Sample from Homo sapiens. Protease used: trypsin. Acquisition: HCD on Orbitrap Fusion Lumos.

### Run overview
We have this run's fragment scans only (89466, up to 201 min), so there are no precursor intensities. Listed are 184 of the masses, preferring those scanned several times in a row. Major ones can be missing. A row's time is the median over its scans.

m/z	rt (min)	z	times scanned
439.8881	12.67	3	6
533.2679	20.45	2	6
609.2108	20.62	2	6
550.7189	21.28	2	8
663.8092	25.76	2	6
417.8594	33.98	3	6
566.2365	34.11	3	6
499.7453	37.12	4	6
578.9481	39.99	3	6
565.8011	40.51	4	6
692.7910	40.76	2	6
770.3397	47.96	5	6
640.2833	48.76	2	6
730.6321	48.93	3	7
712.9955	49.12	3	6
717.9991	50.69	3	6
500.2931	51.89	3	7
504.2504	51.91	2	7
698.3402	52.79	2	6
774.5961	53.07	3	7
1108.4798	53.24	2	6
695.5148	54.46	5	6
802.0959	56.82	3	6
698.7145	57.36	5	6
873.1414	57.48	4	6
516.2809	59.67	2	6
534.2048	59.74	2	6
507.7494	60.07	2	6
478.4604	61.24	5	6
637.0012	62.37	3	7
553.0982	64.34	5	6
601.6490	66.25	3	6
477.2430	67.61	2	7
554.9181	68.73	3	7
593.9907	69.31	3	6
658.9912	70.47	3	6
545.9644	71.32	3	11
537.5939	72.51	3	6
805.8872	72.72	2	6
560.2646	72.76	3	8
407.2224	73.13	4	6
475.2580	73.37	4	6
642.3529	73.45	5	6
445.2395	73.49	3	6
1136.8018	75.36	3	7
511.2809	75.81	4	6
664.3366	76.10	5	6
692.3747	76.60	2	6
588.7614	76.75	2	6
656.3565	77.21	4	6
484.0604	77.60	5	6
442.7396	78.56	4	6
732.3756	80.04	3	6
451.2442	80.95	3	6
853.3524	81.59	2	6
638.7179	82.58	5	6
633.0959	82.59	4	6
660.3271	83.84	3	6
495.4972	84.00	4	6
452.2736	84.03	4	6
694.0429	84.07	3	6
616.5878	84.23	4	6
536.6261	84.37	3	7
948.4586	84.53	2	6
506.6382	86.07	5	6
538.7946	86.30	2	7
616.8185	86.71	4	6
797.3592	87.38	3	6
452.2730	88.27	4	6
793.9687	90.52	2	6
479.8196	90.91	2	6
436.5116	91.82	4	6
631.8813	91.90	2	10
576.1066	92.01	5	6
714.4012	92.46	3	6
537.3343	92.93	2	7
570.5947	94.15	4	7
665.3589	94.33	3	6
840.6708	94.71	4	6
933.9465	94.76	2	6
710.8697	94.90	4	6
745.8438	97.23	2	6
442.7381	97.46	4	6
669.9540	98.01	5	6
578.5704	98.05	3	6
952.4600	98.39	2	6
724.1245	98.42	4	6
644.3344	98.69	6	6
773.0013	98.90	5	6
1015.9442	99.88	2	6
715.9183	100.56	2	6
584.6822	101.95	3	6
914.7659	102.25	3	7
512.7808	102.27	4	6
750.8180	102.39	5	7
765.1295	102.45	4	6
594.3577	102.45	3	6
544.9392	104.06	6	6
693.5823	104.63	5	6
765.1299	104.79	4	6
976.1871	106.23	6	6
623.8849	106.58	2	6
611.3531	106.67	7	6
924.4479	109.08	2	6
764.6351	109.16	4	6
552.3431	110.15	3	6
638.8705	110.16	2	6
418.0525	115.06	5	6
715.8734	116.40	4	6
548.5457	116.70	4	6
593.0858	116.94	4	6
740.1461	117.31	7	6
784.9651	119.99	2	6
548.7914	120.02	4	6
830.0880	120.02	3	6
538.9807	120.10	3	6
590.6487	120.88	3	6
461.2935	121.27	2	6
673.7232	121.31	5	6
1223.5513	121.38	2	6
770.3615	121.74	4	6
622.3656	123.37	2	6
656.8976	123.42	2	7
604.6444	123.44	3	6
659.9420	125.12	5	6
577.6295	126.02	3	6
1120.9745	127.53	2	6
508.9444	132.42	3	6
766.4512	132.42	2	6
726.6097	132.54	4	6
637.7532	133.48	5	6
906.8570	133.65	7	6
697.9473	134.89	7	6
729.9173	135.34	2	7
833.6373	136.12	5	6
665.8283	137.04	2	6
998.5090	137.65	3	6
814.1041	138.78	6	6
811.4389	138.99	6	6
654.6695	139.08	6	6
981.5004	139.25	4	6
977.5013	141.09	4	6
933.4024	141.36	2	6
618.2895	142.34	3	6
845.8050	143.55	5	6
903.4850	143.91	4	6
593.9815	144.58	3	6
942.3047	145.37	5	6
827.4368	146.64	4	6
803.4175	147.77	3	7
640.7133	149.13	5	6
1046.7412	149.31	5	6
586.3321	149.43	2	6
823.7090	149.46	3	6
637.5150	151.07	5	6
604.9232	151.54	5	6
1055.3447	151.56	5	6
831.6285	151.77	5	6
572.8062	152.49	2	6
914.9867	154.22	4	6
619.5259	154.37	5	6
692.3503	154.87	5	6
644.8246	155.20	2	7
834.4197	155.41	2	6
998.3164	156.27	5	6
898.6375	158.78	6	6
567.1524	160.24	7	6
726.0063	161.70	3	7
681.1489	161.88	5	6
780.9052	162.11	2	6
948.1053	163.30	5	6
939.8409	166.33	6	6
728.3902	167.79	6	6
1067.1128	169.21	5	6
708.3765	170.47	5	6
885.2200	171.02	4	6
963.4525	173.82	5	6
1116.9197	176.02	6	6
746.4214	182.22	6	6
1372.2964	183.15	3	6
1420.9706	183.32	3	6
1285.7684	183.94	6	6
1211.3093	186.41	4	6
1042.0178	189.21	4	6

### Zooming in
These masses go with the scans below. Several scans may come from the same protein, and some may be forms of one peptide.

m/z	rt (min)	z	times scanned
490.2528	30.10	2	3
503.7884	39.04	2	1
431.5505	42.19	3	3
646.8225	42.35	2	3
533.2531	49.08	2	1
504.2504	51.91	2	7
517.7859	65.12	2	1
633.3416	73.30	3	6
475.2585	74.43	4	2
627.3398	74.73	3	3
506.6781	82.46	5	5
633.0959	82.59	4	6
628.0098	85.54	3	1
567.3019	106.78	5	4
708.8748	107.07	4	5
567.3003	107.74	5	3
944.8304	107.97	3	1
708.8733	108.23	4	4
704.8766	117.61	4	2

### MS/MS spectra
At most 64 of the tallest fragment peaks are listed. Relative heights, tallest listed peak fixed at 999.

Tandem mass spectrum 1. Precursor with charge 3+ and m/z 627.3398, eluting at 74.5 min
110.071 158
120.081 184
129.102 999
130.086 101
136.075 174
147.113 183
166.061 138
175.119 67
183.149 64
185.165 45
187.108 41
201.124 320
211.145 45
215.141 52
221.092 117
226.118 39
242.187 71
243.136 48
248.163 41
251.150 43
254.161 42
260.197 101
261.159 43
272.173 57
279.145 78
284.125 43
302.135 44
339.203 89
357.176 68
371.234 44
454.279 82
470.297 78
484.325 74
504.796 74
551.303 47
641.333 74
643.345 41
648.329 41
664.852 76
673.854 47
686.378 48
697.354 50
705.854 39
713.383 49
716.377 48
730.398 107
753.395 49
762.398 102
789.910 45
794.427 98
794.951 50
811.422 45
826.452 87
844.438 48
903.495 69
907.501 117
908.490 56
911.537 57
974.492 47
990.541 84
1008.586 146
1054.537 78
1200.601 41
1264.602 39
Labelled peaks:
| m/z | ion |
|---|---|
| 147.11 | y1 +K |
| 260.20 | y2 +I |
| 454.28 | y4 +GH |
| 907.50 | y8 |
| 1054.54 | y9 +M[Oxidation] |
| 641.33 | y11^2 +NL |
| 705.85 | y12^2 +E |
| 762.40 | y13^2 +L |
| 551.30 | y14^3 +K |
| 470.30 | b4 |
| 713.38 | b6 +EN |
| 129.10 | y1-H2O |
| 130.09 | y1-NH3 |
| 242.19 | y2-H2O |
| 990.54 | y9-CH4SO |
| 673.85 | y12-CH4SO^2 |
| 730.40 | y13-CH4SO^2 |
| 753.40 | y13-H2O^2 |
| 339.20 | b3-H2O |
| 201.12 | a2 |
| 357.18 | internal LEN |
| 110.07 | imm. H |
Leading candidate: DIKLENLM[Oxidation]LDKD[Dehydrated]GHIK (tentative); DLKLENLM[Oxidation]LDKD[Dehydrated]GHIK (tentative); DIKLENLM[Oxidation]LD[Dehydrated]KDGHIK (speculative)

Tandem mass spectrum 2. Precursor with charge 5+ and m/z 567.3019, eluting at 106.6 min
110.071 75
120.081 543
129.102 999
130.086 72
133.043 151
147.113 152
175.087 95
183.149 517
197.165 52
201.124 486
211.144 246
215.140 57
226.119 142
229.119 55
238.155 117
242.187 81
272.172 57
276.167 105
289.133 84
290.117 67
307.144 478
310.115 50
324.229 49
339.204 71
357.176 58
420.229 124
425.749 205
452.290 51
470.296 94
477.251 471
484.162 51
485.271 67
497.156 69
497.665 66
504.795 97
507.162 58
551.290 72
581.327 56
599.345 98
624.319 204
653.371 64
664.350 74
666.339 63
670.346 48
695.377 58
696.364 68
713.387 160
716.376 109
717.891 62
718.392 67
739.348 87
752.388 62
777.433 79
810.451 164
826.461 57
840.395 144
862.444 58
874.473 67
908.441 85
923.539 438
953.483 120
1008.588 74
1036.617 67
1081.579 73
Labelled peaks:
| m/z | ion |
|---|---|
| 147.11 | y1 +K |
| 307.14 | y2 +C[Carbamidomethyl] |
| 420.23 | y3 +L |
| 477.25 | y4 +G |
| 624.32 | y5 +F |
| 739.35 | y6 +D |
| 840.40 | y7 +T |
| 953.48 | y8 +I |
| 1081.58 | y9 +K |
| 752.39 | y13^2 |
| 229.12 | b2 +DI |
| 470.30 | b4 +KL |
| 599.35 | b5 +E |
| 713.39 | b6 +N |
| 826.46 | b7 +L |
| 129.10 | y1-H2O |
| 130.09 | y1-NH3 |
| 289.13 | y2-H2O |
| 290.12 | y2-NH3 |
| 339.20 | b3-H2O |
| 452.29 | b4-H2O |
| 581.33 | b5-H2O |
| 695.38 | b6-H2O |
| 696.36 | b6-NH3 |
| 201.12 | a2 |
| 215.14 | internal IT |
| 242.19 | internal IK |
| 310.12 | internal DGH |
| 357.18 | internal LEN |
| 485.27 | internal KLEN |
| 110.07 | imm. H |
| 120.08 | imm. F |
| 133.04 | imm. C(cam) |
Leading candidate: DIKLENLM[Oxidation]LDKDGHIKITDFGLC[Carbamidomethyl]K (tentative); DLKLENLM[Oxidation]LDKDGHIKITDFGLC[Carbamidomethyl]K (tentative)
Mass alone cannot separate the I and L versions.

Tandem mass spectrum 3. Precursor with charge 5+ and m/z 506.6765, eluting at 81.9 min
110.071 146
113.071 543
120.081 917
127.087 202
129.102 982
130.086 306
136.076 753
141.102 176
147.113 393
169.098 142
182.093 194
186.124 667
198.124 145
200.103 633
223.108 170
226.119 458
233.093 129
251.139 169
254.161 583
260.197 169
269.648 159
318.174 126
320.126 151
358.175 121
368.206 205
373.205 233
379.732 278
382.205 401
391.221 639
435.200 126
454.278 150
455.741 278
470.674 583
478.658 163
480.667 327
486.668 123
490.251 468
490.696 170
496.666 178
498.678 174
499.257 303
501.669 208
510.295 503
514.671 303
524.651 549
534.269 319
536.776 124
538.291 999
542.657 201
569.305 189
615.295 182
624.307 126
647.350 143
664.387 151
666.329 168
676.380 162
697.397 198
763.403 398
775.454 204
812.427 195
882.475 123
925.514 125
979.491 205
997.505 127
Labelled peaks:
| m/z | ion |
|---|---|
| 147.11 | y1 +K |
| 260.20 | y2 +I |
| 454.28 | y4 +GH |
| 569.31 | y5 +D |
| 697.40 | y6 +K |
| 812.43 | y7 +D |
| 925.51 | y8 +L |
| 536.78 | y9^2 +M[Oxidation] |
| 129.10 | y1-H2O |
| 130.09 | y1-NH3 |
| 186.12 | a2 |
| 110.07 | imm. H |
| 136.08 | imm. Y |
Leading candidate: NVVYRDLKLENLM[Oxidation]LDKDGHIK (good)

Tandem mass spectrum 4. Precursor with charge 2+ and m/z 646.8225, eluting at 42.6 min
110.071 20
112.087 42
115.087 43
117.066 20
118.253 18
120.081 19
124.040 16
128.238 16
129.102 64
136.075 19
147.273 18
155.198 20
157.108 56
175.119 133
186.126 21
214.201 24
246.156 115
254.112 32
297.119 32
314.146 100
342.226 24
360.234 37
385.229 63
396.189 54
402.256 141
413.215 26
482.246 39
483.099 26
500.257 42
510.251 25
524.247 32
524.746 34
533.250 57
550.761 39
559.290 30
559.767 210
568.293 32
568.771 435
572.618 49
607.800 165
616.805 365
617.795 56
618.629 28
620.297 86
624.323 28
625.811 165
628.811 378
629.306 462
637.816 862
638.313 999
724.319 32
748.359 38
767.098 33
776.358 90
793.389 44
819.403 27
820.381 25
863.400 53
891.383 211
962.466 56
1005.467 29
Labelled peaks:
| m/z | ion |
|---|---|
| 175.12 | y1 +R |
| 246.16 | y2 +A |
| 402.26 | y3 +R |
| 314.15 | b2 +[Formyl]-ER |
| 413.22 | b3 +V |
| 776.36 | b6 +FSE |
| 891.38 | b7 +D |
| 524.25 | b8^2 +R |
| 559.77 | b9^2 +A |
| 157.11 | y1-H2O |
| 385.23 | y3-NH3 |
| 500.26 | y4-NH3 |
| 863.40 | y7-NH3 |
| 962.47 | y8-NH3 |
| 559.29 | y9-H2O^2 |
| 297.12 | b2-NH3 |
| 396.19 | b3-NH3 |
| 629.31 | b5-H2O |
| 550.76 | b9-H2O^2 |
| 748.36 | a6 |
| 637.82 | p-H2O^2 |
| 638.31 | p-NH3^2 |
| 112.09 | imm. R-NH3 |
| 120.08 | imm. F |
| 524.75 | b8^2 M+1 |
Leading candidate: [Formyl]-ERVFSEDRAR (fair)

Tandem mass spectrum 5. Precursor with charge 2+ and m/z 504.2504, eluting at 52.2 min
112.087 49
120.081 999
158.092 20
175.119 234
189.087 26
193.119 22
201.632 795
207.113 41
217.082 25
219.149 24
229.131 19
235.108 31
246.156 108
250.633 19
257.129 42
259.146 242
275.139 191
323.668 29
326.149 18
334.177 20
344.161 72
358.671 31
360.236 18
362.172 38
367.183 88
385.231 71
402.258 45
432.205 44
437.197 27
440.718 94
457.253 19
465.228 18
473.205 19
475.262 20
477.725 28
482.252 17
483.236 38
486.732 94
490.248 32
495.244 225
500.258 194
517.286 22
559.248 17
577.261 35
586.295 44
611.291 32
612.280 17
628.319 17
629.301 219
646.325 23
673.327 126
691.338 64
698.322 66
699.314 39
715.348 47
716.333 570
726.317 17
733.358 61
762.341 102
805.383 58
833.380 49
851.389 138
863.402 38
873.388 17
Labelled peaks:
| m/z | ion |
|---|---|
| 175.12 | y1 +R |
| 246.16 | y2 +A |
| 402.26 | y3 +R |
| 517.29 | y4 +D |
| 259.15 | y4^2 |
| 646.33 | y5 +E |
| 323.67 | y5^2 |
| 733.36 | y6 +S |
| 367.18 | y6^2 |
| 440.72 | y7^2 +F |
| 275.14 | b2 +[Formyl]-VF |
| 362.17 | b3 +S |
| 762.34 | b6 +EDR |
| 833.38 | b7 +A |
| 158.09 | y1-NH3 |
| 229.13 | y2-NH3 |
| 385.23 | y3-NH3 |
| 500.26 | y4-NH3 |
| 250.63 | y4-NH3^2 |
| 628.32 | y5-H2O |
| 629.30 | y5-NH3 |
| 715.35 | y6-H2O |
| 716.33 | y6-NH3 |
| 358.67 | y6-NH3^2 |
| 863.40 | y7-NH3 |
| 432.21 | y7-NH3^2 |
| 257.13 | b2-H2O |
| 344.16 | b3-H2O |
| 473.21 | b4-H2O |
| 334.18 | a3 |
| 805.38 | a7 |
| 495.24 | p-H2O^2 |
| 189.09 | internal SE-CO |
| 207.11 | internal FS-CO |
| 217.08 | internal SE |
| 235.11 | internal FS |
| 112.09 | imm. R-NH3 |
| 120.08 | imm. F |
Leading candidate: [Formyl]-VFSEDRAR (good)

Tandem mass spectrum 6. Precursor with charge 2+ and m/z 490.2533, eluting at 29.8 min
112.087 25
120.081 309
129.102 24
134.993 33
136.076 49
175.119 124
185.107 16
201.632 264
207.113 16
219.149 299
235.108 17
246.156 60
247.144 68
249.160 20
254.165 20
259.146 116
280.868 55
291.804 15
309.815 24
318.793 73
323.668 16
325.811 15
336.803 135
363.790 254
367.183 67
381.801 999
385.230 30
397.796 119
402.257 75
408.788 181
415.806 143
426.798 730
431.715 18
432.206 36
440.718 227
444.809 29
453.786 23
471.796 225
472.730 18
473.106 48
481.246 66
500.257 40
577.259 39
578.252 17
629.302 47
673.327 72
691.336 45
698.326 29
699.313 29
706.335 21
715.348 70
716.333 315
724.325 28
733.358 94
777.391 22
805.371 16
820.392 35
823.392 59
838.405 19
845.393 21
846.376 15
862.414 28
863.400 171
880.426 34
Relative to scan 5, this peptide measures about 27.99 Da lighter. Recurring here: scan 5's y1, y2, y3, y4^2, y5^2, y6, y6^2 and y7^2. Shifted by that mass: scan 5's b2 to 247.14.
Labelled peaks:
| m/z | ion |
|---|---|
| 175.12 | y1 +R |
| 246.16 | y2 +A |
| 402.26 | y3 +R |
| 259.15 | y4^2 +D |
| 323.67 | y5^2 +E |
| 733.36 | y6 +S |
| 367.18 | y6^2 |
| 880.43 | y7 +F |
| 440.72 | y7^2 |
| 247.14 | b2 +VF |
| 385.23 | y3-NH3 |
| 500.26 | y4-NH3 |
| 629.30 | y5-NH3 |
| 715.35 | y6-H2O |
| 862.41 | y7-H2O |
| 863.40 | y7-NH3 |
| 431.72 | y7-H2O^2 |
| 432.21 | y7-NH3^2 |
| 716.33 | b6-H2O |
| 219.15 | a2 |
| 481.25 | p-H2O^2 |
| 112.09 | imm. R-NH3 |
| 120.08 | imm. F |
Leading candidate: VFSEDRAR (firm)

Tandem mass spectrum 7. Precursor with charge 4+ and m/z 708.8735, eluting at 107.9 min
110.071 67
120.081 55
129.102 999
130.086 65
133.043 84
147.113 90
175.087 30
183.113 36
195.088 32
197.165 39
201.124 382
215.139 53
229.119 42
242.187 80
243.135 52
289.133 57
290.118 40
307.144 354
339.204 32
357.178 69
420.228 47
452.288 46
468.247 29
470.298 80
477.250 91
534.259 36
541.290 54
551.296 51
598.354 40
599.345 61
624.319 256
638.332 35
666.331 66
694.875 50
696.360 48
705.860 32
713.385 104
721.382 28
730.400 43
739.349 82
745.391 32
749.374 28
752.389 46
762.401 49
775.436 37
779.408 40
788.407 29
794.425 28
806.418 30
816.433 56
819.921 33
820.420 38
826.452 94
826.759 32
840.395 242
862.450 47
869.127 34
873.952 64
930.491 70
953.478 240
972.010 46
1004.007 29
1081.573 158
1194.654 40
Labelled peaks:
| m/z | ion |
|---|---|
| 147.11 | y1 +K |
| 307.14 | y2 +C[Carbamidomethyl] |
| 420.23 | y3 +L |
| 477.25 | y4 +G |
| 624.32 | y5 +F |
| 739.35 | y6 +D |
| 840.40 | y7 +T |
| 953.48 | y8 +I |
| 1081.57 | y9 +K |
| 541.29 | y9^2 |
| 1194.65 | y10 +I |
| 694.88 | y12^2 +GH |
| 752.39 | y13^2 +D |
| 816.43 | y14^2 +K |
| 873.95 | y15^2 +D |
| 930.49 | y16^2 +L |
| 1004.01 | y17^2 +M[Oxidation] |
| 745.39 | y19^3 +NL |
| 788.41 | y20^3 +E |
| 229.12 | b2 +DI |
| 470.30 | b4 +KL |
| 599.35 | b5 +E |
| 713.39 | b6 +N |
| 819.92 | b14^2 |
| 129.10 | y1-H2O |
| 130.09 | y1-NH3 |
| 289.13 | y2-H2O |
| 290.12 | y2-NH3 |
| 972.01 | y17-CH4SO^2 |
| 339.20 | b3-H2O |
| 452.29 | b4-H2O |
| 696.36 | b6-NH3 |
| 201.12 | a2 |
| 195.09 | internal GH |
| 215.14 | internal IT |
| 242.19 | internal IK |
| 243.14 | internal LE |
| 357.18 | internal LEN |
| 110.07 | imm. H |
| 120.08 | imm. F |
| 133.04 | imm. C(cam) |
| 820.42 | b14^2 M+1 |
Leading candidate: DIKLENLM[Oxidation]LDKDGHIKITDFGLC[Carbamidomethyl]K (tentative); DLKLENLM[Oxidation]LDKDGHIKITDFGLC[Carbamidomethyl]K (tentative)
Mass alone cannot separate the I and L versions.

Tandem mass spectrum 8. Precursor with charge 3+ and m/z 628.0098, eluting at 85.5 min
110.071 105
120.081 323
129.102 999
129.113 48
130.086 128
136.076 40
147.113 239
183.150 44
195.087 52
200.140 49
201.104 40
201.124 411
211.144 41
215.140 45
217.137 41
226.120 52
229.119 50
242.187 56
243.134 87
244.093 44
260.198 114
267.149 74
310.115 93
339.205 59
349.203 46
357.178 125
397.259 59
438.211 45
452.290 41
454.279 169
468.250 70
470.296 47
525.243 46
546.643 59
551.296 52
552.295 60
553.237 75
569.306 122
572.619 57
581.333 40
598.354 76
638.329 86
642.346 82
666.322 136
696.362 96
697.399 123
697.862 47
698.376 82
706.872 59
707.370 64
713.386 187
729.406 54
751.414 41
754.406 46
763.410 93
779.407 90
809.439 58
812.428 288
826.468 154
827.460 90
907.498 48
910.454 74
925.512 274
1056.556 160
Labelled peaks:
| m/z | ion |
|---|---|
| 147.11 | y1 +K |
| 260.20 | y2 +I |
| 397.26 | y3 +H |
| 454.28 | y4 +G |
| 569.31 | y5 +D |
| 697.40 | y6 +K |
| 349.20 | y6^2 |
| 812.43 | y7 +D |
| 925.51 | y8 +L |
| 1056.56 | y9 +M |
| 642.35 | y11^2 +NL |
| 706.87 | y12^2 +E |
| 763.41 | y13^2 +L |
| 827.46 | y14^2 +K |
| 229.12 | b2 +DI |
| 470.30 | b4 +KL |
| 713.39 | b6 +EN |
| 826.47 | b7 +L |
| 129.10 | y1-H2O |
| 130.09 | y1-NH3 |
| 242.19 | y2-H2O |
| 551.30 | y5-H2O |
| 907.50 | y8-H2O |
| 697.86 | y12-H2O^2 |
| 754.41 | y13-H2O^2 |
| 339.21 | b3-H2O |
| 452.29 | b4-H2O |
| 581.33 | b5-H2O |
| 696.36 | b6-NH3 |
| 809.44 | b7-NH3 |
| 201.12 | a2 |
| 195.09 | internal GH |
| 215.14 | internal LE-CO |
| 243.13 | internal LE |
| 244.09 | internal EN |
| 310.12 | internal DGH |
| 357.18 | internal LEN |
| 438.21 | internal KDGH |
| 110.07 | imm. H |
| 707.37 | y12^2 M+1 |
Leading candidate: DIKLENLMLDKDGHIK (tentative); DLKLENLMLDKDGHIK (tentative)
Mass alone cannot separate the I and L versions.

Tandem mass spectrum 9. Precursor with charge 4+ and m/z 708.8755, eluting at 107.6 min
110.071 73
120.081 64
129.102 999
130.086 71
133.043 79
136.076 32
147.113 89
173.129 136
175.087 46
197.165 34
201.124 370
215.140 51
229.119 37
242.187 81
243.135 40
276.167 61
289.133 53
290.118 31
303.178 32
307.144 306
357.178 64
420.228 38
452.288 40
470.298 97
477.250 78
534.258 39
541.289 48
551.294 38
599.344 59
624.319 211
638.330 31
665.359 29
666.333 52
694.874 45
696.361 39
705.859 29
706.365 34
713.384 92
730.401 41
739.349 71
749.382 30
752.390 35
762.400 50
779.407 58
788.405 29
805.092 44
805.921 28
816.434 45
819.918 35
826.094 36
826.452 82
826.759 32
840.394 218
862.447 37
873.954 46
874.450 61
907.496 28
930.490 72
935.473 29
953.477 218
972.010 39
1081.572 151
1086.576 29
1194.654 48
Labelled peaks:
| m/z | ion |
|---|---|
| 147.11 | y1 +K |
| 307.14 | y2 +C[Carbamidomethyl] |
| 420.23 | y3 +L |
| 477.25 | y4 +G |
| 624.32 | y5 +F |
| 739.35 | y6 +D |
| 840.39 | y7 +T |
| 953.48 | y8 +I |
| 1081.57 | y9 +K |
| 541.29 | y9^2 |
| 1194.65 | y10 +I |
| 694.87 | y12^2 +GH |
| 752.39 | y13^2 +D |
| 816.43 | y14^2 +K |
| 873.95 | y15^2 +D |
| 930.49 | y16^2 +L |
| 788.41 | y20^3 |
| 826.09 | y21^3 +L |
| 229.12 | b2 +DI |
| 470.30 | b4 +KL |
| 599.34 | b5 +E |
| 713.38 | b6 +N |
| 665.36 | b11^2 |
| 819.92 | b14^2 +DGH |
| 805.09 | b21^3 |
| 129.10 | y1-H2O |
| 130.09 | y1-NH3 |
| 289.13 | y2-H2O |
| 290.12 | y2-NH3 |
| 935.47 | y8-H2O |
| 452.29 | b4-H2O |
| 696.36 | b6-NH3 |
| 201.12 | a2 |
| 215.14 | internal IT |
| 242.19 | internal IK |
| 243.14 | internal LE |
| 357.18 | internal LEN |
| 110.07 | imm. H |
| 120.08 | imm. F |
| 133.04 | imm. C(cam) |
| 874.45 | y15^2 M+1 |
Leading candidate: DIKLENLM[Oxidation]LDKDGHIKITDFGLC[Carbamidomethyl]K (tentative); DLKLENLM[Oxidation]LDKDGHIKITDFGLC[Carbamidomethyl]K (tentative)
Mass alone cannot separate the I and L versions.

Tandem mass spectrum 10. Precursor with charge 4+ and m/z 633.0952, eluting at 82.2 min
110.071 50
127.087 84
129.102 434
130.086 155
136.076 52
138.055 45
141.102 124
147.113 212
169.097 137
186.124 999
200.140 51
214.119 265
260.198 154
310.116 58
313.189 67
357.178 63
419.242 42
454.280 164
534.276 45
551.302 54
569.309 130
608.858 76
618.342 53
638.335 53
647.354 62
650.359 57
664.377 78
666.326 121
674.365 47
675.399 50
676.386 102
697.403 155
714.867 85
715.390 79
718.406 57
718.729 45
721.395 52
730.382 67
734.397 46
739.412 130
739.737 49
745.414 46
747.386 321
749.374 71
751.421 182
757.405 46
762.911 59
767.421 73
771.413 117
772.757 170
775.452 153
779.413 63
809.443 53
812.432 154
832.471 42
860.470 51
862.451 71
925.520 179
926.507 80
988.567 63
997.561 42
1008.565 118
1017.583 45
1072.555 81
Same neutral mass as scan 3, at another charge and at about the same time. The peaks in common include that scan's y1, y2, y4, y5, y6, y7 and y8.
Labelled peaks:
| m/z | ion |
|---|---|
| 147.11 | y1 +K |
| 260.20 | y2 +I |
| 454.28 | y4 +GH |
| 569.31 | y5 +D |
| 697.40 | y6 +K |
| 812.43 | y7 +D |
| 925.52 | y8 +L |
| 1072.56 | y9 +M[Oxidation] |
| 714.87 | y12^2 +ENL |
| 771.41 | y13^2 +L |
| 739.74 | y18^3 |
| 772.76 | y19^3 +V |
| 214.12 | b2 +NV |
| 313.19 | b3 +V |
| 747.39 | b6 +YRD |
| 860.47 | b7 +L |
| 988.57 | b8 +K |
| 757.41 | b19^3 |
| 129.10 | y1-H2O |
| 130.09 | y1-NH3 |
| 551.30 | y5-H2O |
| 739.41 | y13-CH4SO^2 |
| 186.12 | a2 |
| 832.47 | a7 |
| 310.12 | internal DGH |
| 357.18 | internal LEN |
| 419.24 | internal VYR |
| 110.07 | imm. H |
| 136.08 | imm. Y |
Leading candidate: NVVYRDLKLENLM[Oxidation]LDKDGHIK (firm)

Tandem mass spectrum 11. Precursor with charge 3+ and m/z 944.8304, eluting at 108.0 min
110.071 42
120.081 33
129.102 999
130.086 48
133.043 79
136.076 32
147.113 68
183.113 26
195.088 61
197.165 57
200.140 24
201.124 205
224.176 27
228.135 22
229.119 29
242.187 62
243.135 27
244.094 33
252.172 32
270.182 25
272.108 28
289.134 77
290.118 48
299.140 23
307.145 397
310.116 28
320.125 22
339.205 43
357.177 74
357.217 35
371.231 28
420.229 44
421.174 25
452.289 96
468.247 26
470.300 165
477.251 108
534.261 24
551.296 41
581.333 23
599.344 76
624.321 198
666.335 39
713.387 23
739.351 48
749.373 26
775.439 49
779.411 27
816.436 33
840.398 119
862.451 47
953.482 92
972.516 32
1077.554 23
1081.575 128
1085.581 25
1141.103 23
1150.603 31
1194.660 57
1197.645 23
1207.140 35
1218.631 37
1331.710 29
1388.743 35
Labelled peaks:
| m/z | ion |
|---|---|
| 147.11 | y1 +K |
| 307.15 | y2 +C[Carbamidomethyl] |
| 420.23 | y3 +L |
| 477.25 | y4 +G |
| 624.32 | y5 +F |
| 739.35 | y6 +D |
| 840.40 | y7 +T |
| 953.48 | y8 +I |
| 1081.58 | y9 +K |
| 1194.66 | y10 +I |
| 1331.71 | y11 +H |
| 1388.74 | y12 +G |
| 816.44 | y14^2 +KD |
| 229.12 | b2 +DI |
| 357.22 | b3 +K |
| 470.30 | b4 +L |
| 599.34 | b5 +E |
| 713.39 | b6 +N |
| 1207.14 | b21^2 |
| 129.10 | y1-H2O |
| 130.09 | y1-NH3 |
| 289.13 | y2-H2O |
| 290.12 | y2-NH3 |
| 339.21 | b3-H2O |
| 452.29 | b4-H2O |
| 581.33 | b5-H2O |
| 201.12 | a2 |
| 195.09 | internal GH |
| 200.14 | internal NL-CO |
| 228.14 | internal NL |
| 242.19 | internal IK |
| 243.14 | internal LE |
| 244.09 | internal EN |
| 310.12 | internal DGH |
| 320.13 | internal DFG |
| 357.18 | internal LEN |
| 371.23 | internal KLE |
| 421.17 | internal TDFG |
| 110.07 | imm. H |
| 120.08 | imm. F |
| 133.04 | imm. C(cam) |
Leading candidate: DIKLENLM[Oxidation]LDKDGHIKITDFGLC[Carbamidomethyl]K (tentative); DLKLENLM[Oxidation]LDKDGHIKITDFGLC[Carbamidomethyl]K (tentative)
Mass alone cannot separate the I and L versions.

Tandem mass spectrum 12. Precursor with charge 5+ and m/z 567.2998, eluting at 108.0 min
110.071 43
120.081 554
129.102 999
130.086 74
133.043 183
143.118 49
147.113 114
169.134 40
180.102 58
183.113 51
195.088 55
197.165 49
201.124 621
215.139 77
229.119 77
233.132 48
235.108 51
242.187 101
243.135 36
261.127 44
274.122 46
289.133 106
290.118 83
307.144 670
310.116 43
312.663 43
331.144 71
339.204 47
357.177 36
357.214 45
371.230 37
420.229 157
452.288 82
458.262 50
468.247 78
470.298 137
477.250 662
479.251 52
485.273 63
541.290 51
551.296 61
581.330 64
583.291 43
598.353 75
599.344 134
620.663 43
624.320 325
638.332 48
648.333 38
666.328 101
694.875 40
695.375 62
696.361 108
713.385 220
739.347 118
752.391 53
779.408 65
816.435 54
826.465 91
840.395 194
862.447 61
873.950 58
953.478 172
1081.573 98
Labelled peaks:
| m/z | ion |
|---|---|
| 147.11 | y1 +K |
| 307.14 | y2 +C[Carbamidomethyl] |
| 420.23 | y3 +L |
| 477.25 | y4 +G |
| 624.32 | y5 +F |
| 312.66 | y5^2 |
| 739.35 | y6 +D |
| 840.40 | y7 +T |
| 953.48 | y8 +I |
| 1081.57 | y9 +K |
| 541.29 | y9^2 |
| 694.88 | y12^2 +GHI |
| 752.39 | y13^2 +D |
| 816.44 | y14^2 +K |
| 873.95 | y15^2 +D |
| 620.66 | y16^3 +L |
| 229.12 | b2 +DI |
| 357.21 | b3 +K |
| 470.30 | b4 +L |
| 599.34 | b5 +E |
| 713.39 | b6 +N |
| 826.47 | b7 +L |
| 129.10 | y1-H2O |
| 130.09 | y1-NH3 |
| 289.13 | y2-H2O |
| 290.12 | y2-NH3 |
| 339.20 | b3-H2O |
| 452.29 | b4-H2O |
| 581.33 | b5-H2O |
| 695.38 | b6-H2O |
| 696.36 | b6-NH3 |
| 201.12 | a2 |
| 195.09 | internal GH |
| 215.14 | internal IT |
| 233.13 | internal LM[Oxidation]-CO |
| 242.19 | internal IK |
| 243.14 | internal LE |
| 261.13 | internal LM[Oxidation] |
| 274.12 | internal LC[Carbamidomethyl] |
| 310.12 | internal DGH |
| 331.14 | internal GLC[Carbamidomethyl] |
| 357.18 | internal LEN |
| 371.23 | internal KLE |
| 458.26 | internal KITD |
| 485.27 | internal KLEN |
| 110.07 | imm. H |
| 120.08 | imm. F |
| 133.04 | imm. C(cam) |
Leading candidate: DIKLENLM[Oxidation]LDKDGHIKITDFGLC[Carbamidomethyl]K (tentative); DLKLENLM[Oxidation]LDKDGHIKITDFGLC[Carbamidomethyl]K (tentative)
Mass alone cannot separate the I and L versions.

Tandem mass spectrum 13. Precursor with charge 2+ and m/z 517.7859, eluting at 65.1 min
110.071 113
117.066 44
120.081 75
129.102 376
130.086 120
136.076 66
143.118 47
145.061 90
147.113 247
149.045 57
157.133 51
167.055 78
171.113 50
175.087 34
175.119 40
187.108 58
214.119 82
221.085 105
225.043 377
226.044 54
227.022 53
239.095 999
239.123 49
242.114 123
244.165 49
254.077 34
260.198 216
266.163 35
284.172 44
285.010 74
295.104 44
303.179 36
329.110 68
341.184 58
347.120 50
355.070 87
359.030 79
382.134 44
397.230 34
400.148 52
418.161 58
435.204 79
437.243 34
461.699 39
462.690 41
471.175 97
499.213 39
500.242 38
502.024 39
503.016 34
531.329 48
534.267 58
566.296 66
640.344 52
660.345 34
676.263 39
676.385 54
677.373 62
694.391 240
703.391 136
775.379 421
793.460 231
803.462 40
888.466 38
Labelled peaks:
| m/z | ion |
|---|---|
| 147.11 | y1 +K |
| 260.20 | y2 +L |
| 531.33 | y4 +RD |
| 266.16 | y4^2 |
| 694.39 | y5 +Y |
| 793.46 | y6 +V |
| 397.23 | y6^2 |
| 242.11 | b2 +[Formyl]-NV |
| 341.18 | b3 +V |
| 660.35 | b5 +YR |
| 775.38 | b6 +D |
| 888.47 | b7 +L |
| 129.10 | y1-H2O |
| 130.09 | y1-NH3 |
| 676.39 | y5-H2O |
| 677.37 | y5-NH3 |
| 214.12 | a2 |
| 534.27 | internal VYRD |
| 136.08 | imm. Y |
Leading candidate: [Formyl]-NVVYRDLK (good)

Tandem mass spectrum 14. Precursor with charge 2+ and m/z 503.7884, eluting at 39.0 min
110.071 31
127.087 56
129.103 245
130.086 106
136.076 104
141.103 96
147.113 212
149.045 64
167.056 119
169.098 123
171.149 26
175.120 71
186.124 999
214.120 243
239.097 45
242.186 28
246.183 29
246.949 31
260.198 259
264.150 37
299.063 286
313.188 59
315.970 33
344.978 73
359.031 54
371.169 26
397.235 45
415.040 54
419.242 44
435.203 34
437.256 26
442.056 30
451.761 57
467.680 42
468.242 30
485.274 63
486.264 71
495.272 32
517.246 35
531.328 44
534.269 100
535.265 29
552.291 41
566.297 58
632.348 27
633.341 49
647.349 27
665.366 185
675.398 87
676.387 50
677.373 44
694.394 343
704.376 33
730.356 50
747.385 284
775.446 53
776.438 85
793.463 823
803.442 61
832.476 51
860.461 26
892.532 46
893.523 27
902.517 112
Relative to scan 13, this peptide measures about 27.99 Da lighter. Recurring here: that scan's y1, y2, y4, y5, y6 and y6^2. Shifted by that mass: scan 13's b2 to 214.12, b3 to 313.19, b5 to 632.35, b6 to 747.39, b7 to 860.46.
Labelled peaks:
| m/z | ion |
|---|---|
| 147.11 | y1 +K |
| 260.20 | y2 +L |
| 531.33 | y4 +RD |
| 694.39 | y5 +Y |
| 793.46 | y6 +V |
| 397.24 | y6^2 |
| 892.53 | y7 +V |
| 214.12 | b2 +NV |
| 313.19 | b3 +V |
| 632.35 | b5 +YR |
| 747.39 | b6 +D |
| 860.46 | b7 +L |
| 129.10 | y1-H2O |
| 130.09 | y1-NH3 |
| 242.19 | y2-H2O |
| 676.39 | y5-H2O |
| 677.37 | y5-NH3 |
| 775.45 | y6-H2O |
| 776.44 | y6-NH3 |
| 730.36 | b6-NH3 |
| 186.12 | a2 |
| 832.48 | a7 |
| 495.27 | p-NH3^2 |
| 419.24 | internal VYR |
| 435.20 | internal YRD |
| 534.27 | internal VYRD |
| 136.08 | imm. Y |
Leading candidate: NVVYRDLK (firm)

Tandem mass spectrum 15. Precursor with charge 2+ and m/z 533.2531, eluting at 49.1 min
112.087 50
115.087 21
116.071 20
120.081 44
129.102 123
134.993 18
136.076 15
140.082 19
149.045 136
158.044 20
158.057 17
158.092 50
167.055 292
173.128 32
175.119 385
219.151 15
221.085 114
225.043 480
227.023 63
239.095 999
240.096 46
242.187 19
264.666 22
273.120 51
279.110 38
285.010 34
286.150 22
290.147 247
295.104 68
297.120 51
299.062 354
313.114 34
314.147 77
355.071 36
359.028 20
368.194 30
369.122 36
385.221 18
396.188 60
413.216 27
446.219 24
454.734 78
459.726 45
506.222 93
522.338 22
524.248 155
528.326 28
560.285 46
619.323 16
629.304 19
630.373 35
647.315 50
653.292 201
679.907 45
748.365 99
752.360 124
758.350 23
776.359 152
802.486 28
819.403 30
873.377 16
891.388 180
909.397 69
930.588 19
Labelled peaks:
| m/z | ion |
|---|---|
| 175.12 | y1 +R |
| 290.15 | y2 +D |
| 506.22 | y4 +SE |
| 653.29 | y5 +F |
| 752.36 | y6 +V |
| 454.73 | y7^2 +R |
| 158.04 | b1 +[Formyl]-E |
| 314.15 | b2 +R |
| 413.22 | b3 +V |
| 560.29 | b4 +F |
| 647.32 | b5 +S |
| 776.36 | b6 +E |
| 891.39 | b7 +D |
| 158.09 | y1-NH3 |
| 273.12 | y2-NH3 |
| 446.22 | y7-NH3^2 |
| 297.12 | b2-NH3 |
| 396.19 | b3-NH3 |
| 629.30 | b5-H2O |
| 758.35 | b6-H2O |
| 873.38 | b7-H2O |
| 286.15 | a2 |
| 385.22 | a3 |
| 619.32 | a5 |
| 748.37 | a6 |
| 524.25 | p-H2O^2 |
| 112.09 | imm. R-NH3 |
| 120.08 | imm. F |
Leading candidate: [Formyl]-ERVFSEDR (fair)

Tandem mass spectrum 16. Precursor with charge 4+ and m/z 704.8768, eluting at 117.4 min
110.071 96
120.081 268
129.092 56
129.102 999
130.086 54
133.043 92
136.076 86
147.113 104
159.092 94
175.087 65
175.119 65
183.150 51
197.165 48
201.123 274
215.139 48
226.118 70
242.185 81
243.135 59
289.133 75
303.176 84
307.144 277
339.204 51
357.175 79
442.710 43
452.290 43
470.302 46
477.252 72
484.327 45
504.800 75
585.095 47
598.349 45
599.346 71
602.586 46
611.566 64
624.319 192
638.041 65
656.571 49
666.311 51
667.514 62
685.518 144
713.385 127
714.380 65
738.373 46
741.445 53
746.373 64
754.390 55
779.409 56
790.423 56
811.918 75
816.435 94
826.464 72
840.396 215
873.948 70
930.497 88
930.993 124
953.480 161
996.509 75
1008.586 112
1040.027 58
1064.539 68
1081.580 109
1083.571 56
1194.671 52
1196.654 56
Labelled peaks:
| m/z | ion |
|---|---|
| 147.11 | y1 +K |
| 307.14 | y2 +C[Carbamidomethyl] |
| 477.25 | y4 +GL |
| 624.32 | y5 +F |
| 840.40 | y7 +TD |
| 953.48 | y8 +I |
| 1081.58 | y9 +K |
| 1194.67 | y10 +I |
| 816.44 | y14^2 |
| 873.95 | y15^2 +D |
| 930.50 | y16^2 +L |
| 470.30 | b4 |
| 599.35 | b5 +E |
| 713.39 | b6 +N |
| 826.46 | b7 +L |
| 811.92 | b14^2 |
| 129.10 | y1-H2O |
| 130.09 | y1-NH3 |
| 289.13 | y2-H2O |
| 1064.54 | y9-NH3 |
| 339.20 | b3-H2O |
| 452.29 | b4-H2O |
| 201.12 | a2 |
| 215.14 | internal IT |
| 242.19 | internal IK |
| 243.14 | internal LE |
| 110.07 | imm. H |
| 120.08 | imm. F |
| 133.04 | imm. C(cam) |
| 930.99 | y16^2 M+1 |
Leading candidate: DIKLENLMLDKDGHIKITDFGLC[Carbamidomethyl]K (tentative); DLKLENLMLDKDGHIKITDFGLC[Carbamidomethyl]K (tentative)
Mass alone cannot separate the I and L versions.

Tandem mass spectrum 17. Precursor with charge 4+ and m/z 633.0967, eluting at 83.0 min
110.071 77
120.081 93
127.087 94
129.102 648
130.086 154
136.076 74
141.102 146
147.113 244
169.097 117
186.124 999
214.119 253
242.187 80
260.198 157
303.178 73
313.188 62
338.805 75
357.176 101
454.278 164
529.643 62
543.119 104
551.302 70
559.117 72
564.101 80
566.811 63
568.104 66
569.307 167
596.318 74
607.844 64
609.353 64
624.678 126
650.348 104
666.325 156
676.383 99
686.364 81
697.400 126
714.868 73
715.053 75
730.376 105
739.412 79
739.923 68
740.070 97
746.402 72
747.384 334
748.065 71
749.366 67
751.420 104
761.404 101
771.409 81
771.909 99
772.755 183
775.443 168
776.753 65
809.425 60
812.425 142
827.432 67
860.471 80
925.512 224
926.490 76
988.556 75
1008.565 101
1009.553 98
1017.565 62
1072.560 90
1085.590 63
Same precursor as scan 10. The peaks in common include scan 10's y5, y6, y7, y8, y9, y12^2, y13^2 and y19^3.
Labelled peaks:
| m/z | ion |
|---|---|
| 147.11 | y1 +K |
| 260.20 | y2 +I |
| 454.28 | y4 +GH |
| 569.31 | y5 +D |
| 697.40 | y6 +K |
| 812.43 | y7 +D |
| 925.51 | y8 +L |
| 1072.56 | y9 +M[Oxidation] |
| 650.35 | y11^2 +NL |
| 714.87 | y12^2 +E |
| 771.41 | y13^2 +L |
| 772.76 | y19^3 |
| 214.12 | b2 +NV |
| 313.19 | b3 +V |
| 747.38 | b6 +YRD |
| 860.47 | b7 +L |
| 988.56 | b8 +K |
| 129.10 | y1-H2O |
| 130.09 | y1-NH3 |
| 242.19 | y2-H2O |
| 551.30 | y5-H2O |
| 186.12 | a2 |
| 357.18 | internal LEN |
| 110.07 | imm. H |
| 136.08 | imm. Y |
| 771.91 | y13^2 M+1 |
Leading candidate: NVVYRDLKLENLM[Oxidation]LDKDGHIK (firm)

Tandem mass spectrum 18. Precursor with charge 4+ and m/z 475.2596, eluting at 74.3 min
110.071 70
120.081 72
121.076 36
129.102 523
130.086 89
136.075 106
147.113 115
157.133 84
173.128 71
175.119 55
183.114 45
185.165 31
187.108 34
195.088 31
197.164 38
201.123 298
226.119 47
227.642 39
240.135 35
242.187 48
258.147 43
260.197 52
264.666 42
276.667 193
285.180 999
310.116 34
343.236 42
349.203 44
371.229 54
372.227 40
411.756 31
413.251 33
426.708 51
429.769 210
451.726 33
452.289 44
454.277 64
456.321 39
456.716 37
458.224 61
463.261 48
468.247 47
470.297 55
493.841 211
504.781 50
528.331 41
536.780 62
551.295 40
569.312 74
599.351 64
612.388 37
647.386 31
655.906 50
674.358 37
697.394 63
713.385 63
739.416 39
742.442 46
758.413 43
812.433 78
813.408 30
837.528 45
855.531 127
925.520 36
Labelled peaks:
| m/z | ion |
|---|---|
| 147.11 | y1 +K |
| 260.20 | y2 +I |
| 454.28 | y4 +GH |
| 227.64 | y4^2 |
| 569.31 | y5 +D |
| 697.39 | y6 +K |
| 349.20 | y6^2 |
| 812.43 | y7 +D |
| 925.52 | y8 +L |
| 463.26 | y8^2 |
| 536.78 | y9^2 +M[Oxidation] |
| 470.30 | b4 |
| 599.35 | b5 +E |
| 713.39 | b6 +N |
| 129.10 | y1-H2O |
| 130.09 | y1-NH3 |
| 242.19 | y2-H2O |
| 551.30 | y5-H2O |
| 504.78 | y9-CH4SO^2 |
| 452.29 | b4-H2O |
| 201.12 | a2 |
| 310.12 | internal DGH |
| 371.23 | internal KLE |
| 110.07 | imm. H |
Leading candidate: DIKLENLM[Oxidation]LDKDGHIK (tentative); DLKLENLM[Oxidation]LDKDGHIK (tentative)
Mass alone cannot separate the I and L versions.

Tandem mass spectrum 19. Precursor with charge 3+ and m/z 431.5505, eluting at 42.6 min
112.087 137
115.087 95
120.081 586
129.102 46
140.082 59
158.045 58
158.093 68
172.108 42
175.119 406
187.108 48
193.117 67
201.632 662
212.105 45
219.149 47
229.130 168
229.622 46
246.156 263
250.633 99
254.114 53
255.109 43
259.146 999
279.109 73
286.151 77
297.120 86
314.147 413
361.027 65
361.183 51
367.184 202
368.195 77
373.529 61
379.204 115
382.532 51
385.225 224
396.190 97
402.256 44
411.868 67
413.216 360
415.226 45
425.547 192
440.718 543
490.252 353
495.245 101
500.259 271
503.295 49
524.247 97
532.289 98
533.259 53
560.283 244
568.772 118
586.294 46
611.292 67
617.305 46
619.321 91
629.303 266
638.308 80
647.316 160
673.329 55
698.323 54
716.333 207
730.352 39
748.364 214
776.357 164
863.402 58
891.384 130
Against scan 5, the neutral mass is about 285.14 Da heavier. The peaks in common include scan 5's y1, y2, y3, y4^2, y6^2 and y7^2. Moved by the same mass: scan 5's b2 to 560.28 (b4 here), b3 to 647.32 (b5 here).
Labelled peaks:
| m/z | ion |
|---|---|
| 175.12 | y1 +R |
| 246.16 | y2 +A |
| 402.26 | y3 +R |
| 201.63 | y3^2 |
| 259.15 | y4^2 +D |
| 367.18 | y6^2 +SE |
| 440.72 | y7^2 +F |
| 490.25 | y8^2 +V |
| 379.20 | y9^3 +R |
| 158.05 | b1 +[Formyl]-E |
| 314.15 | b2 +R |
| 413.22 | b3 +V |
| 560.28 | b4 +F |
| 647.32 | b5 +S |
| 776.36 | b6 +E |
| 891.38 | b7 +D |
| 524.25 | b8^2 +R |
| 158.09 | y1-NH3 |
| 229.13 | y2-NH3 |
| 193.12 | y3-NH3^2 |
| 500.26 | y4-NH3 |
| 250.63 | y4-NH3^2 |
| 716.33 | y6-NH3 |
| 863.40 | y7-NH3 |
| 297.12 | b2-NH3 |
| 396.19 | b3-NH3 |
| 629.30 | b5-H2O |
| 286.15 | a2 |
| 532.29 | a4 |
| 619.32 | a5 |
| 748.36 | a6 |
| 425.55 | p-H2O^3 |
| 112.09 | imm. R-NH3 |
| 120.08 | imm. F |
Leading candidate: [Formyl]-ERVFSEDRAR (good)

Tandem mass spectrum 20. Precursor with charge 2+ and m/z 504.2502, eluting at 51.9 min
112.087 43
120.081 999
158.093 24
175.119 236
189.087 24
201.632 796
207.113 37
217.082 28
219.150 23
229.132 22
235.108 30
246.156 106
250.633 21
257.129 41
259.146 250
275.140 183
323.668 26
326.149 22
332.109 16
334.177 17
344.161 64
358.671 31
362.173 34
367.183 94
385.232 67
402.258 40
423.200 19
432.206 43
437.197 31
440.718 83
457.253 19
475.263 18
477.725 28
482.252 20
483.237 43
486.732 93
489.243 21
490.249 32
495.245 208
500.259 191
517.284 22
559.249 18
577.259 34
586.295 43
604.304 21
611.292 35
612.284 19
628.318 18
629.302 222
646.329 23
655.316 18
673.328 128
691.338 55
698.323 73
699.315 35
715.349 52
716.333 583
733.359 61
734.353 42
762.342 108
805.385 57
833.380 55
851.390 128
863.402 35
The same precursor as scan 5 and at about the same time. The peaks in common include scan 5's y3, y4, y4^2, y5, y5^2, y6, y6^2 and y7^2.
Labelled peaks:
| m/z | ion |
|---|---|
| 175.12 | y1 +R |
| 246.16 | y2 +A |
| 402.26 | y3 +R |
| 517.28 | y4 +D |
| 259.15 | y4^2 |
| 646.33 | y5 +E |
| 323.67 | y5^2 |
| 733.36 | y6 +S |
| 367.18 | y6^2 |
| 440.72 | y7^2 +F |
| 275.14 | b2 +[Formyl]-VF |
| 362.17 | b3 +S |
| 762.34 | b6 +EDR |
| 833.38 | b7 +A |
| 158.09 | y1-NH3 |
| 229.13 | y2-NH3 |
| 385.23 | y3-NH3 |
| 500.26 | y4-NH3 |
| 250.63 | y4-NH3^2 |
| 628.32 | y5-H2O |
| 629.30 | y5-NH3 |
| 715.35 | y6-H2O |
| 716.33 | y6-NH3 |
| 358.67 | y6-NH3^2 |
| 863.40 | y7-NH3 |
| 432.21 | y7-NH3^2 |
| 257.13 | b2-H2O |
| 344.16 | b3-H2O |
| 334.18 | a3 |
| 734.35 | a6 |
| 805.39 | a7 |
| 495.25 | p-H2O^2 |
| 189.09 | internal SE-CO |
| 207.11 | internal FS-CO |
| 217.08 | internal SE |
| 235.11 | internal FS |
| 332.11 | internal SED |
| 112.09 | imm. R-NH3 |
| 120.08 | imm. F |
Leading candidate: [Formyl]-VFSEDRAR (good)

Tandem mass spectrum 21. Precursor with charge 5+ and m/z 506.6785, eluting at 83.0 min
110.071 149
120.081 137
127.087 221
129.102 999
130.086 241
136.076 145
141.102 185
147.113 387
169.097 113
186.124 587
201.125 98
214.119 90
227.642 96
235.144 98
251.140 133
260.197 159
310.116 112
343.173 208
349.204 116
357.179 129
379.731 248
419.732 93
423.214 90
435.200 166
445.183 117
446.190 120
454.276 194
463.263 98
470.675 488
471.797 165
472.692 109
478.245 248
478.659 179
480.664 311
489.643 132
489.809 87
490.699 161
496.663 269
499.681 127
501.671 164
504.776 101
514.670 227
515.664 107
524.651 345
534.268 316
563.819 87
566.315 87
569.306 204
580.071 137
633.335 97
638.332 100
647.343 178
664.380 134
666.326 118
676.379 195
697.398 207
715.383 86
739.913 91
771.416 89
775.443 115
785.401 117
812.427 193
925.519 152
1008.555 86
The same neutral mass as scan 17, at another charge and at about the same time. Shared peaks include that scan's y1, y2, y4, y5, y6, y7, y8 and y13^2.
Labelled peaks:
| m/z | ion |
|---|---|
| 147.11 | y1 +K |
| 260.20 | y2 +I |
| 454.28 | y4 +GH |
| 227.64 | y4^2 |
| 569.31 | y5 +D |
| 697.40 | y6 +K |
| 349.20 | y6^2 |
| 812.43 | y7 +D |
| 925.52 | y8 +L |
| 463.26 | y8^2 |
| 771.42 | y13^2 |
| 633.34 | y16^3 +DLK |
| 214.12 | b2 +NV |
| 129.10 | y1-H2O |
| 130.09 | y1-NH3 |
| 1008.56 | y9-CH4SO |
| 186.12 | a2 |
| 310.12 | internal DGH |
| 357.18 | internal LEN |
| 435.20 | internal YRD |
| 534.27 | internal VYRD |
| 110.07 | imm. H |
| 136.08 | imm. Y |
Leading candidate: NVVYRDLKLENLM[Oxidation]LDKDGHIK (firm)

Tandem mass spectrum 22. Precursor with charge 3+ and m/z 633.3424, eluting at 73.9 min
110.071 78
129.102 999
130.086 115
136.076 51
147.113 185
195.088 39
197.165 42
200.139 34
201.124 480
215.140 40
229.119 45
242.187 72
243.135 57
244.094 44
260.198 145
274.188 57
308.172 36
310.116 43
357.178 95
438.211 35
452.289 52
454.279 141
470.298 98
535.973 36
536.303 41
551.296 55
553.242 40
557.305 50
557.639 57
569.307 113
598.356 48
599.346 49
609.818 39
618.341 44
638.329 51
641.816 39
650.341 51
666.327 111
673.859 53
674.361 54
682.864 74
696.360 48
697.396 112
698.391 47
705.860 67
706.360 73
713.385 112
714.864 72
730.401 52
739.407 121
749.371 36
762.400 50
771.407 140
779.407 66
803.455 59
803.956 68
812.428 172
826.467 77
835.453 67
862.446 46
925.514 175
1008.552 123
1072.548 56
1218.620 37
Labelled peaks:
| m/z | ion |
|---|---|
| 147.11 | y1 +K |
| 260.20 | y2 +I |
| 454.28 | y4 +GH |
| 569.31 | y5 +D |
| 697.40 | y6 +K |
| 812.43 | y7 +D |
| 925.51 | y8 +L |
| 1072.55 | y9 +M[Oxidation] |
| 650.34 | y11^2 +NL |
| 714.86 | y12^2 +E |
| 771.41 | y13^2 +L |
| 835.45 | y14^2 +K |
| 557.31 | y14^3 |
| 229.12 | b2 +DI |
| 470.30 | b4 +KL |
| 599.35 | b5 +E |
| 713.39 | b6 +N |
| 826.47 | b7 +L |
| 129.10 | y1-H2O |
| 130.09 | y1-NH3 |
| 242.19 | y2-H2O |
| 551.30 | y5-H2O |
| 1008.55 | y9-CH4SO |
| 618.34 | y11-CH4SO^2 |
| 682.86 | y12-CH4SO^2 |
| 705.86 | y12-H2O^2 |
| 739.41 | y13-CH4SO^2 |
| 762.40 | y13-H2O^2 |
| 803.46 | y14-CH4SO^2 |
| 452.29 | b4-H2O |
| 696.36 | b6-NH3 |
| 201.12 | a2 |
| 195.09 | internal GH |
| 215.14 | internal LE-CO |
| 243.14 | internal LE |
| 244.09 | internal EN |
| 308.17 | internal GHI |
| 310.12 | internal DGH |
| 357.18 | internal LEN |
| 438.21 | internal KDGH |
| 110.07 | imm. H |
| 557.64 | y14^3 M+1 |
| 706.36 | y12-H2O^2 M+1 |
| 803.96 | y14-CH4SO^2 M+1 |
Leading candidate: DIKLENLM[Oxidation]LDKDGHIK (tentative); DLKLENLM[Oxidation]LDKDGHIK (tentative)
Mass alone cannot separate the I and L versions.

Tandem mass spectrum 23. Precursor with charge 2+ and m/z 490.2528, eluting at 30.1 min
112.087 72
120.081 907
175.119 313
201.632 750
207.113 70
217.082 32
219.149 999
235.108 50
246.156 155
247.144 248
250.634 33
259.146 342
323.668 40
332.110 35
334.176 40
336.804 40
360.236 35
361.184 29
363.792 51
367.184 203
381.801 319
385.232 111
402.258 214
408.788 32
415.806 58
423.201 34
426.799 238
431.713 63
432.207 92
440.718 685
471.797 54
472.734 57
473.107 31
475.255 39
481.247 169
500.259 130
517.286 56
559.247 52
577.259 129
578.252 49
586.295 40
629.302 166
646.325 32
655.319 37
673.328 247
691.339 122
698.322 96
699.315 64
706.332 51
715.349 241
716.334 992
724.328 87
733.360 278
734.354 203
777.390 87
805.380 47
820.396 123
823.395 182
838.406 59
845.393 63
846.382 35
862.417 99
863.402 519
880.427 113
Same precursor as scan 6 and at about the same time. The peaks in common include that scan's y2, y3, y4^2, y5^2, y6, y6^2, y7 and y7^2.
Labelled peaks:
| m/z | ion |
|---|---|
| 175.12 | y1 +R |
| 246.16 | y2 +A |
| 402.26 | y3 +R |
| 517.29 | y4 +D |
| 259.15 | y4^2 |
| 646.33 | y5 +E |
| 323.67 | y5^2 |
| 733.36 | y6 +S |
| 367.18 | y6^2 |
| 880.43 | y7 +F |
| 440.72 | y7^2 |
| 247.14 | b2 +VF |
| 334.18 | b3 +S |
| 578.25 | b5 +ED |
| 734.35 | b6 +R |
| 805.38 | b7 +A |
| 385.23 | y3-NH3 |
| 500.26 | y4-NH3 |
| 250.63 | y4-NH3^2 |
| 629.30 | y5-NH3 |
| 715.35 | y6-H2O |
| 862.42 | y7-H2O |
| 863.40 | y7-NH3 |
| 431.71 | y7-H2O^2 |
| 432.21 | y7-NH3^2 |
| 716.33 | b6-H2O |
| 219.15 | a2 |
| 777.39 | a7 |
| 481.25 | p-H2O^2 |
| 207.11 | internal FS-CO |
| 217.08 | internal SE |
| 235.11 | internal FS |
| 332.11 | internal SED |
| 112.09 | imm. R-NH3 |
| 120.08 | imm. F |
Leading candidate: VFSEDRAR (firm)

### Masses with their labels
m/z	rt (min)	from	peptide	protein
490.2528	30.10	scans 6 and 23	VFSEDRAR	AKT1
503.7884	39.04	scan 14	NVVYRDLK	AKT1
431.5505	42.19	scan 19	[Formyl]-ERVFSEDRAR	AKT1
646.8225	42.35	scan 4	[Formyl]-ERVFSEDRAR (uncertain)	AKT1, if the peptide is right
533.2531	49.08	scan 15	[Formyl]-ERVFSEDR (uncertain)	AKT1 (or a close relative), if the peptide is right
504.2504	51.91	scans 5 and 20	[Formyl]-VFSEDRAR	AKT1
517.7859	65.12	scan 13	[Formyl]-NVVYRDLK	AKT1
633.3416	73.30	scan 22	DIKLENLM[Oxidation]LDKDGHIK (I or L uncertain)	AKT1 (or a close relative)
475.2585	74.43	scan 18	DIKLENLM[Oxidation]LDKDGHIK (I or L uncertain)	AKT1 (or a close relative)
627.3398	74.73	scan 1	DIKLENLM[Oxidation]LDKD[Dehydrated]GHIK (site uncertain)	AKT1 (or a close relative)
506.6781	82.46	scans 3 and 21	NVVYRDLKLENLM[Oxidation]LDKDGHIK	AKT1
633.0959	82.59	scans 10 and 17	NVVYRDLKLENLM[Oxidation]LDKDGHIK	AKT1
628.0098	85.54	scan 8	DIKLENLMLDKDGHIK (I or L uncertain)	AKT1 (or a close relative)
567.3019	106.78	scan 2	DIKLENLM[Oxidation]LDKDGHIKITDFGLC[Carbamidomethyl]K (I or L uncertain)	AKT1 (or a close relative)
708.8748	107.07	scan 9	DIKLENLM[Oxidation]LDKDGHIKITDFGLC[Carbamidomethyl]K (I or L uncertain)	AKT1 (or a close relative)
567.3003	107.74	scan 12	DIKLENLM[Oxidation]LDKDGHIKITDFGLC[Carbamidomethyl]K (I or L uncertain)	AKT1 (or a close relative)
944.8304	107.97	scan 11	DIKLENLM[Oxidation]LDKDGHIKITDFGLC[Carbamidomethyl]K (I or L uncertain)	AKT1 (or a close relative)
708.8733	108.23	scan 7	DIKLENLM[Oxidation]LDKDGHIKITDFGLC[Carbamidomethyl]K (I or L uncertain)	AKT1 (or a close relative)
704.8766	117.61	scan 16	DIKLENLMLDKDGHIKITDFGLC[Carbamidomethyl]K (I or L uncertain)	AKT1 (or a close relative)

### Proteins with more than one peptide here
- Scans 1, 2, 3, 5, 6, 7, 8, 9, 10, 11, 12, 13, 14, 16, 17, 18, 19, 20, 21, 22 and 23: 6 peptides of RAC-alpha serine/threonine-protein kinase (AKT1, P31749). These scans cover residues 242-251 and 269-297 of its 480 residues. 2 of the peptides could also come from a close relative. Scans 4 and 15 may belong here too.